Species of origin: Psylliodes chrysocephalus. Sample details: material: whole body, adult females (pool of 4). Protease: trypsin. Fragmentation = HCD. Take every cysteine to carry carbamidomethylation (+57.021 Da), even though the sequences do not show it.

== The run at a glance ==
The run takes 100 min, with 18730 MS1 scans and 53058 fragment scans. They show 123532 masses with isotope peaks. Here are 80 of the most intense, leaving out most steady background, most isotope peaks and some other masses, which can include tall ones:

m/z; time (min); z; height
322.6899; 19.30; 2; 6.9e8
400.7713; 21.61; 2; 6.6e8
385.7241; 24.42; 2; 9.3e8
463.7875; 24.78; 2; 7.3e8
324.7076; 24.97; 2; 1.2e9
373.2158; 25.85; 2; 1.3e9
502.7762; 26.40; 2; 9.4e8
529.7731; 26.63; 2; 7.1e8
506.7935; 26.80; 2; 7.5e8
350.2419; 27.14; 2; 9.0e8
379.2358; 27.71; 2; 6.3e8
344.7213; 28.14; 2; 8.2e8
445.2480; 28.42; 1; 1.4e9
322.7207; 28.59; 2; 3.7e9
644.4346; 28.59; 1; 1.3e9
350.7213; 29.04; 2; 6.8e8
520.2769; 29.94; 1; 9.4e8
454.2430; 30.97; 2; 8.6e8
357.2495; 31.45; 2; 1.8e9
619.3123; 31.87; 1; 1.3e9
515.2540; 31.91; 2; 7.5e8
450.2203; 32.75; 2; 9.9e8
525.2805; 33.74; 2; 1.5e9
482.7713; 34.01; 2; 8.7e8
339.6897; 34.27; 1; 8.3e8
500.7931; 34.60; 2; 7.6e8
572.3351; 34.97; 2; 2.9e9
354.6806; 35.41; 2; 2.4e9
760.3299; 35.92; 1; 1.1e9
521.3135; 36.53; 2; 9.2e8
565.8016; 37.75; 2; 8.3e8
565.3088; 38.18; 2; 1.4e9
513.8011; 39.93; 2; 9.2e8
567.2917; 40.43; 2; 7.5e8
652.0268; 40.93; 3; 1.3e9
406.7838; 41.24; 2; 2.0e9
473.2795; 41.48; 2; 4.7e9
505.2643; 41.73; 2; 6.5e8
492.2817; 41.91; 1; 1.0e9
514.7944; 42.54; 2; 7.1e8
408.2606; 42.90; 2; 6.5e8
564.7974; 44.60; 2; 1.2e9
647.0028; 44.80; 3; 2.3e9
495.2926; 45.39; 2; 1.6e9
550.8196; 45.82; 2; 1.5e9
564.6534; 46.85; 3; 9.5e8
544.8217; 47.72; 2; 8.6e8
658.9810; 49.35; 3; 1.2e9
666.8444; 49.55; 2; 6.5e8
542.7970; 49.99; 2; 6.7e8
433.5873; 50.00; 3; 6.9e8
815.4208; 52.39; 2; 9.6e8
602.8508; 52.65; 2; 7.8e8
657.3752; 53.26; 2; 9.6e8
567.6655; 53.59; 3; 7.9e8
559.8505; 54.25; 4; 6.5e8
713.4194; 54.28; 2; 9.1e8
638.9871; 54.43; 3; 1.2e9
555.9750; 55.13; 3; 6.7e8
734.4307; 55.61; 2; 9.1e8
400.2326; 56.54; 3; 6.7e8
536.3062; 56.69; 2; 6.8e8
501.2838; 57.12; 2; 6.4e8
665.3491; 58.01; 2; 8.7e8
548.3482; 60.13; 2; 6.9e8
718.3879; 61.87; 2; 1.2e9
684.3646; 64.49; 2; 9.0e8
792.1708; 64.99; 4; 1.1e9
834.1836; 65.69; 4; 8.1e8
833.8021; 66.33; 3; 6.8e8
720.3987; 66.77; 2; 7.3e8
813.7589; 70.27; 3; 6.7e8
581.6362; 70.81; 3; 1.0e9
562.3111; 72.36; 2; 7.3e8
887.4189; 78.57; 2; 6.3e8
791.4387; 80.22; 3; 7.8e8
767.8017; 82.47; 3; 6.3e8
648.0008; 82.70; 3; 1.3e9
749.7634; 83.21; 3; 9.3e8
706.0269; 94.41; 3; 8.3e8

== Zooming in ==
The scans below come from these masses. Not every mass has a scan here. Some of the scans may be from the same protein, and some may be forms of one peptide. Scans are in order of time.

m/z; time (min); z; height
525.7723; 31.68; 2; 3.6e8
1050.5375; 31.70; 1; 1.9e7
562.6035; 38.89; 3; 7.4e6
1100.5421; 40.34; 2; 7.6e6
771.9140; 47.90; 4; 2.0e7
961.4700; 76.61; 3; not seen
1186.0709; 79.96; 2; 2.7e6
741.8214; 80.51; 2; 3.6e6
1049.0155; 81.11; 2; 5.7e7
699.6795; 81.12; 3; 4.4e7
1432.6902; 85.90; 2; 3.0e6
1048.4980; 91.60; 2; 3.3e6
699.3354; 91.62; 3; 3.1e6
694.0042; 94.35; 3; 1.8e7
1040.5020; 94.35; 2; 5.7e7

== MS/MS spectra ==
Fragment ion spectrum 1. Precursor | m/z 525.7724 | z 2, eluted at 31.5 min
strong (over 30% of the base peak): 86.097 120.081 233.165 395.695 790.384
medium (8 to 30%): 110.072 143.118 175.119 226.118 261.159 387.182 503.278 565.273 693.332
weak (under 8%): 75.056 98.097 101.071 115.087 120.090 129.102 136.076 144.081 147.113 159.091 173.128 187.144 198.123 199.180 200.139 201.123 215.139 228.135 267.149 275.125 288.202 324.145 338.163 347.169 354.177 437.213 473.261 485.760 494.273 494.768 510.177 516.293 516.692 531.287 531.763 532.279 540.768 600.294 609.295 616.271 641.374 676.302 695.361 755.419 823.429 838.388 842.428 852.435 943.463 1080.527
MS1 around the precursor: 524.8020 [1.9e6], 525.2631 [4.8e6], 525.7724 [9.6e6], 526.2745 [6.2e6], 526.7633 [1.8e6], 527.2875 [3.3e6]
Matched peaks:
175.119	y1
437.213	y3
565.273	y4
693.332	y5
347.169	y5^2+
790.384	y6
395.695	y6^2+
261.159	b2
676.302	y5-NH3
338.163	y5-H2O^2+
387.182	y6-NH3^2+
233.165	a2
198.123	int PQ-CO
226.118	int PQ
354.177	int PQQ
616.271	int PQQFD
86.097	Imm-L/I
101.071	Imm-Q
120.081	Imm-F
Proposed peptide: FLPQQFDR [confident]

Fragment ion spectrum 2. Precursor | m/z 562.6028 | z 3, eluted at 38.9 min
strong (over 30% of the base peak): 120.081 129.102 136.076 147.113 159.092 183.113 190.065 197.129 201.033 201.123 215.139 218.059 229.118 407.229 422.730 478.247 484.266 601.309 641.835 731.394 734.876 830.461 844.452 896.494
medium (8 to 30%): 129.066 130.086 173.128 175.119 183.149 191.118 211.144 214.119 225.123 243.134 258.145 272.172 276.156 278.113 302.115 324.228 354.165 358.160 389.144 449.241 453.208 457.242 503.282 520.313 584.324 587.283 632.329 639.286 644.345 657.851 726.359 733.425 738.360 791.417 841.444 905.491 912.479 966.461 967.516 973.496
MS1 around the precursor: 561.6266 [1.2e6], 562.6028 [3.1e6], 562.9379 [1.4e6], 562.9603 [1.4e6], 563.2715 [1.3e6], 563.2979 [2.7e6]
Matched peaks:
147.113	y1
276.156	y2
503.282	y4
632.329	y5
731.394	y6
830.461	y7
967.516	y8
484.266	y8^2+
584.324	y10^2+
641.835	y11^2+
734.876	y12^2+
218.059	b2
129.102	y1-H2O
130.086	y1-NH3
258.145	y2-H2O
726.359	y12-NH3^2+
190.065	a2
389.144	int WDS
453.208	int DSLH
159.092	Imm-W
Proposed peptide: GCWDSLHVVEVQEK [confident]

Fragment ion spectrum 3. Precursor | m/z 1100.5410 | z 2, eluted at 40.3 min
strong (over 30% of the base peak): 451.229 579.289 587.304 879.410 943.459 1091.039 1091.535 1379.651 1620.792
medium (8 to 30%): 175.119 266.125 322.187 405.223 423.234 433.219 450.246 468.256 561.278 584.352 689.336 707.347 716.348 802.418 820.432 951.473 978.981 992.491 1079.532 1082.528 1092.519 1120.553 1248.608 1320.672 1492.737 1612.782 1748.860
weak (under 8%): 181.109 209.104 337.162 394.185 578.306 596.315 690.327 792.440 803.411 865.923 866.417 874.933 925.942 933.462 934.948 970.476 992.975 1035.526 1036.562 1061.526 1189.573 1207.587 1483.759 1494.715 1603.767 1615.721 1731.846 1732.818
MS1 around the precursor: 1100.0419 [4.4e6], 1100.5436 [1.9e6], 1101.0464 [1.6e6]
Matched peaks:
175.119	y1
322.187	y2
450.246	y3
587.304	y4
716.348	y5
879.410	y6
992.491	y7
1120.553	y8
1248.608	y9
1379.651	y10
690.327	y10^2+
1492.737	y11
1620.792	y12
1748.860	y13
874.933	y13^2+
943.459	y14^2+
978.981	y15^2+
1035.526	y16^2+
451.229	b4
579.289	b5
707.347	b6
820.432	b7
951.473	b8
1079.532	b9
1207.587	b10
1320.672	b11
1612.782	b13
1603.767	y12-NH3
865.923	y13-H2O^2+
934.948	y14-NH3^2+
433.219	b4-H2O
561.278	b5-H2O
689.336	b6-H2O
802.418	b7-H2O
803.411	b7-NH3
933.462	b8-H2O
1061.526	b9-H2O
1189.573	b10-H2O
1732.818	b14-NH3
866.417	b14-H2O^2+
423.234	a4
792.440	a7
1091.039	prec-H2O^2+
1091.535	prec-NH3^2+
181.109	int AH-CO
209.104	int AH
266.125	int HQ
337.162	int AHQ
394.185	int HQQ
Proposed peptide: ELAHQQIMQQIYEHQFR isolated at M+1 [confident]

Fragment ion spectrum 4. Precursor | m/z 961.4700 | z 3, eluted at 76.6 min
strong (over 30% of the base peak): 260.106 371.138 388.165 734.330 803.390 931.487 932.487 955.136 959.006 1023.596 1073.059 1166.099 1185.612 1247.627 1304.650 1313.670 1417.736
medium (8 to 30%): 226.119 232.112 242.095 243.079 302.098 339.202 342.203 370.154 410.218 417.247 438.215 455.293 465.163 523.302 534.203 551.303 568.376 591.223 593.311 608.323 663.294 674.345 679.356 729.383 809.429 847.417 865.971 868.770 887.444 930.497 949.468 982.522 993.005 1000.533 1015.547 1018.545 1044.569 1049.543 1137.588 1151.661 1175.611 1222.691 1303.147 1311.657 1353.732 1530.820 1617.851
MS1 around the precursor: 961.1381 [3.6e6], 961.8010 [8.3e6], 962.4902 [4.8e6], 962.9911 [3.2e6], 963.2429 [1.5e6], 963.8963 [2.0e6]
Matched peaks:
417.247	y3
674.345	y5
803.390	y6
931.487	y7
1044.569	y8
1175.611	y9
1304.650	y10
1417.736	y11
1530.820	y12
1617.851	y13
809.429	y13^2+
865.971	y14^2+
930.497	y15^2+
959.006	y16^2+
1015.547	y17^2+
1073.059	y18^2+
1137.588	y19^2+
1166.099	y20^2+
1247.627	y21^2+
1311.657	y22^2+
260.106	b2
388.165	b3
1303.147	y22-NH3^2+
242.095	b2-H2O
243.079	b2-NH3
370.154	b3-H2O
371.138	b3-NH3
534.203	b4-NH3
591.223	b5-NH3
232.112	a2
955.136	prec-H2O^3+
302.098	int GED
465.163	int YGED
932.487	y7 M+1
Proposed peptide: QMQYGEDLGELSLIEMLKEQELER isolated at M+1 [confident]

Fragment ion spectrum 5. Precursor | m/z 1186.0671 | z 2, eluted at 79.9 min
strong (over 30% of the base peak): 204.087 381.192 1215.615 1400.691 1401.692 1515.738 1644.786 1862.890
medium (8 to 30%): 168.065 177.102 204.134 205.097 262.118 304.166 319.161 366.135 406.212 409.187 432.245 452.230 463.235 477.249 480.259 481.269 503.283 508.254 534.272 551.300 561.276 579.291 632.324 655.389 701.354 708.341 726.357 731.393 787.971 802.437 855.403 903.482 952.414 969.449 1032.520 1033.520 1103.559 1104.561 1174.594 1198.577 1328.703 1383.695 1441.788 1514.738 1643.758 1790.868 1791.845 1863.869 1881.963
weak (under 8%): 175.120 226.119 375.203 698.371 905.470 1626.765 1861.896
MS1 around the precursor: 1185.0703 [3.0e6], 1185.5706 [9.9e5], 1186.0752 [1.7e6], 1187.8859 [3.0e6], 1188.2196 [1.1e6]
Matched peaks: none made
Proposed peptide: no confident match

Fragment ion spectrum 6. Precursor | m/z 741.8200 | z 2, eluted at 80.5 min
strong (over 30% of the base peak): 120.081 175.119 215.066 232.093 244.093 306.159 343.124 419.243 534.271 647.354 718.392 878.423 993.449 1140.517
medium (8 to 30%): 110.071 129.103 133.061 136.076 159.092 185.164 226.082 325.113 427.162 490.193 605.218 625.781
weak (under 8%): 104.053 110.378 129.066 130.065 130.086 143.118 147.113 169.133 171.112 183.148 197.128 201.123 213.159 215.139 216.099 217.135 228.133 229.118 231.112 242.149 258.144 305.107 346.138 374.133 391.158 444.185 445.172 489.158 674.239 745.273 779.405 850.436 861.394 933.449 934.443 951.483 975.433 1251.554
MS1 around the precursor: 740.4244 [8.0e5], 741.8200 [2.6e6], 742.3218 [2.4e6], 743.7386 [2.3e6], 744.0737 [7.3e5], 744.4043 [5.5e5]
Matched peaks:
175.119	y1
306.159	y2
419.243	y3
534.271	y4
647.354	y5
718.392	y6
878.423	y7
993.449	y8
1140.517	y9
215.066	b2
343.124	b3
490.193	b4
605.218	b5
861.394	y7-NH3
975.433	y8-H2O
1251.554	y10-NH3
625.781	y10-H2O^2+
325.113	b3-H2O
201.123	int LD-CO
216.099	int DQ-CO
229.118	int LD
244.093	int DQ
391.158	int DQF
104.053	Imm-M
120.081	Imm-F
Proposed peptide: (+42.01)-GDQFDCALDLMR [confident]

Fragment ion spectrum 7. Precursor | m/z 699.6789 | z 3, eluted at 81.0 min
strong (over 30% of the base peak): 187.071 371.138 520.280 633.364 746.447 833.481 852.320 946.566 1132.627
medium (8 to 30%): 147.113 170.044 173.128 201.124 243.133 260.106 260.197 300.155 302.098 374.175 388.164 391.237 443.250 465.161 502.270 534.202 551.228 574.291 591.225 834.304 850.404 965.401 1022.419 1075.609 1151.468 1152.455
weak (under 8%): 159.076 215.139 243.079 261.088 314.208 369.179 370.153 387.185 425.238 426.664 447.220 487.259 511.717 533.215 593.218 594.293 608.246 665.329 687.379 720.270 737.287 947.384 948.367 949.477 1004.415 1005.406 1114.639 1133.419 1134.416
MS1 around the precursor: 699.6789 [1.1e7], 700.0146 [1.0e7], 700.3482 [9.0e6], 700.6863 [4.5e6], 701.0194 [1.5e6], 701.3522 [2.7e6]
Matched peaks:
147.113	y1
260.197	y2
391.237	y3
520.280	y4
633.364	y5
746.447	y6
833.481	y7
946.566	y8
1075.609	y9
1132.627	y10
260.106	b2
388.164	b3
551.228	b4
608.246	b5
737.287	b6
852.320	b7
965.401	b8
1022.419	b9
1151.468	b10
502.270	y4-H2O
243.079	b2-NH3
370.153	b3-H2O
371.138	b3-NH3
533.215	b4-H2O
534.202	b4-NH3
591.225	b5-NH3
720.270	b6-NH3
834.304	b7-H2O
947.384	b8-H2O
1004.415	b9-H2O
1005.406	b9-NH3
159.076	int GE-CO
173.128	int LS-CO
187.071	int GE
201.124	int LS
215.139	int EL-CO
243.133	int EL
261.088	int EM
300.155	int LGE
302.098	int GED
314.208	int LSL
374.175	int IEM
387.185	int GELS
443.250	int ELSL
465.161	int YGED
487.259	int LIEM
Proposed peptide: QMQYGEDLGELSLIEMLK [confident]

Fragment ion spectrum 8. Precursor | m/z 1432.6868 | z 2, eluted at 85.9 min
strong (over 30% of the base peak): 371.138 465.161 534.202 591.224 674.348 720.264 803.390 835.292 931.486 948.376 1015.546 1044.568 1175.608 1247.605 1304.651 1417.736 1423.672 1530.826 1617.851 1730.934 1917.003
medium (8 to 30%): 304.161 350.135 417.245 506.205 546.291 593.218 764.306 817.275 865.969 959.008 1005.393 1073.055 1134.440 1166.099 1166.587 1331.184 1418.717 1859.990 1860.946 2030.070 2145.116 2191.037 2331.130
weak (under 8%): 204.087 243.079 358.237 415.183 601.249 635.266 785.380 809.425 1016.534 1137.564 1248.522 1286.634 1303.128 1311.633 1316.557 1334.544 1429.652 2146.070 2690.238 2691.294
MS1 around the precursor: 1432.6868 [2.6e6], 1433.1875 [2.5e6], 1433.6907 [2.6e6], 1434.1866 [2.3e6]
Matched peaks:
304.161	y2
417.245	y3
546.291	y4
674.348	y5
803.390	y6
931.486	y7
1044.568	y8
1175.608	y9
1304.651	y10
1417.736	y11
1530.826	y12
1617.851	y13
809.425	y13^2+
1730.934	y14
865.969	y14^2+
1859.990	y15
1917.003	y16
959.008	y16^2+
2030.070	y17
1015.546	y17^2+
2145.116	y18
1073.055	y18^2+
1137.564	y19^2+
1166.099	y20^2+
1247.605	y21^2+
1311.633	y22^2+
243.079	b2
371.138	b3
534.202	b4
591.224	b5
720.264	b6
835.292	b7
948.376	b8
1005.393	b9
1134.440	b10
1334.544	b12
2191.037	b19
2690.238	b23
785.380	y6-H2O
1286.634	y10-H2O
1303.128	y22-NH3^2+
817.275	b7-H2O
1316.557	b12-H2O
506.205	a4
1423.672	prec-H2O^2+
350.135	int YGE
415.183	int GEDL
465.161	int YGED
Proposed peptide: (-17.03)-QMQYGEDLGELSLIEMLKEQELER [confident]

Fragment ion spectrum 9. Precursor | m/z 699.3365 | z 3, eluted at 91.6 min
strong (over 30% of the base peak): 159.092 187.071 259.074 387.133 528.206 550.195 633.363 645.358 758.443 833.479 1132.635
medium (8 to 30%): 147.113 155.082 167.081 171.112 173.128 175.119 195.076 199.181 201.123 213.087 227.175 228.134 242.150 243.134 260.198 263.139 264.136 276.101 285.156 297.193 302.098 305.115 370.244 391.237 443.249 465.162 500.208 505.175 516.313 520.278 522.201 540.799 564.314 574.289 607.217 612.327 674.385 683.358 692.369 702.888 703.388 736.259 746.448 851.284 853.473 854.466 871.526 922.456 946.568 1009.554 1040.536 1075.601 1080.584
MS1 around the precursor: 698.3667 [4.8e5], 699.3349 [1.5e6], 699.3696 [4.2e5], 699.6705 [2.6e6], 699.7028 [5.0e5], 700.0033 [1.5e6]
Against scan 7, the neutral mass is about 1.03 Da lighter. Recurring here: scan 7's y3, y4, y5, y6, y7, y8, y9 and y10. Shifted by that mass: scan 7's b2 to 259.074, b3 to 387.133, b4 to 550.195, b5 to 607.217, b6 to 736.259.
Matched peaks:
147.113	y1
260.198	y2
391.237	y3
520.278	y4
633.363	y5
746.448	y6
833.479	y7
946.568	y8
1075.601	y9
1132.635	y10
259.074	b2
387.133	b3
550.195	b4
607.217	b5
736.259	b6
851.284	b7
195.076	b2-CH4SO
522.201	a4
171.112	int LG
173.128	int LS-CO
187.071	int GE
199.181	int LI-CO
201.123	int LS
227.175	int LI
243.134	int EL
276.101	int M(+15.99)Q
302.098	int GED
443.249	int ELSL
465.162	int YGED
Proposed peptide: (-17.03)-QM(+15.99)QYGEDLGELSLIEMLK [confident]

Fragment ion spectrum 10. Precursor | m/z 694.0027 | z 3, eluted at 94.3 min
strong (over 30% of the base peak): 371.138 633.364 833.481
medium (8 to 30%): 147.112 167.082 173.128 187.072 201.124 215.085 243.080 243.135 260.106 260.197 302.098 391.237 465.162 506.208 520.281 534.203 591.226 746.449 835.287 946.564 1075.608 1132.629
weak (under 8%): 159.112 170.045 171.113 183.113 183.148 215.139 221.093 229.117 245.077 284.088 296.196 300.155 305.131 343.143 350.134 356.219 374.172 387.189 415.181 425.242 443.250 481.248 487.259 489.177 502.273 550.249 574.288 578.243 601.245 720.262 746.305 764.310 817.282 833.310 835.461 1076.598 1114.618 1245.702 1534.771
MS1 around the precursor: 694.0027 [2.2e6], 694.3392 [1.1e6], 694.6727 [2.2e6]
Against scan 9, the neutral mass is about 16.00 Da lighter. The peaks in common include scan 9's y3, y4, y5, y6, y7, y8, y9 and y10. Shifted by that mass: that scan's b2 to 243.080, b3 to 371.138, b4 to 534.203, b5 to 591.226, b6 to 720.262.
Matched peaks:
147.112	y1
260.197	y2
391.237	y3
520.281	y4
633.364	y5
746.449	y6
833.481	y7
946.564	y8
1075.608	y9
1132.629	y10
1245.702	y11
243.080	b2
371.138	b3
534.203	b4
591.226	b5
720.262	b6
835.287	b7
502.273	y4-H2O
1114.618	y10-H2O
817.282	b7-H2O
215.085	a2
343.143	a3
506.208	a4
171.113	int LG
173.128	int LS-CO
183.113	int LS-H2O
187.072	int GE
201.124	int LS
215.139	int EL-CO
221.093	int YG
229.117	int DL
243.135	int EL
245.077	int ED
260.106	int MQ
284.088	int GED-H2O
300.155	int LGE
302.098	int GED
350.134	int YGE
356.219	int LIE
374.172	int IEM
387.189	int GELS
415.181	int GEDL
443.250	int ELSL
465.162	int YGED
487.259	int LIEM
Proposed peptide: (-17.03)-QMQYGEDLGELSLIEMLK [confident]

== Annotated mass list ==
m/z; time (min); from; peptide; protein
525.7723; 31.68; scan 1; FLPQQFDR; Uncharacterized protein (A0A9P0CI49)
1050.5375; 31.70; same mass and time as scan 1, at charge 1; FLPQQFDR; Uncharacterized protein (A0A9P0CI49)
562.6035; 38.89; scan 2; GCWDSLHVVEVQEK; F-actin-capping protein subunit beta (A0A9P0GHR2)
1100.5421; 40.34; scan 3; ELAHQQIMQQIYEHQFR isolated at M+1; Uncharacterized protein (A0A9P0CI49)
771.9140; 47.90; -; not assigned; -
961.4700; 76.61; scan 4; QMQYGEDLGELSLIEMLKEQELER isolated at M+1; Uncharacterized protein (A0A9P0CI49)
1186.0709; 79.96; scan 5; not assigned; -
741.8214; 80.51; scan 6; (+42.01)-GDQFDCALDLMR; F-actin-capping protein subunit beta (A0A9P0GHR2)
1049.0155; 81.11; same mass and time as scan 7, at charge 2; QMQYGEDLGELSLIEMLK; Uncharacterized protein (A0A9P0CI49)
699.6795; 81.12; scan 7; QMQYGEDLGELSLIEMLK; Uncharacterized protein (A0A9P0CI49)
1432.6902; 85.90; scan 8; (-17.03)-QMQYGEDLGELSLIEMLKEQELER; Uncharacterized protein (A0A9P0CI49)
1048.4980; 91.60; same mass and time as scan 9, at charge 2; (-17.03)-QM(+15.99)QYGEDLGELSLIEMLK; Uncharacterized protein (A0A9P0CI49)
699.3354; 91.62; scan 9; (-17.03)-QM(+15.99)QYGEDLGELSLIEMLK; Uncharacterized protein (A0A9P0CI49)
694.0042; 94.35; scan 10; (-17.03)-QMQYGEDLGELSLIEMLK; Uncharacterized protein (A0A9P0CI49)
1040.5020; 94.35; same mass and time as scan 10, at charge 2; (-17.03)-QMQYGEDLGELSLIEMLK; Uncharacterized protein (A0A9P0CI49)

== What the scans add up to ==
- Scans 1, 3, 4, 7, 8, 9 and 10: 4 peptides of Uncharacterized protein (PSYICH_LOCUS2143, A0A9P0CI49). These scans cover residues 239-279 and 339-346 of its 372 residues.
- Scans 2 and 6: 2 peptides of F-actin-capping protein subunit beta (PSYICH_LOCUS14415, A0A9P0GHR2). These scans cover residues 2-13 and 145-158 of its 274 residues.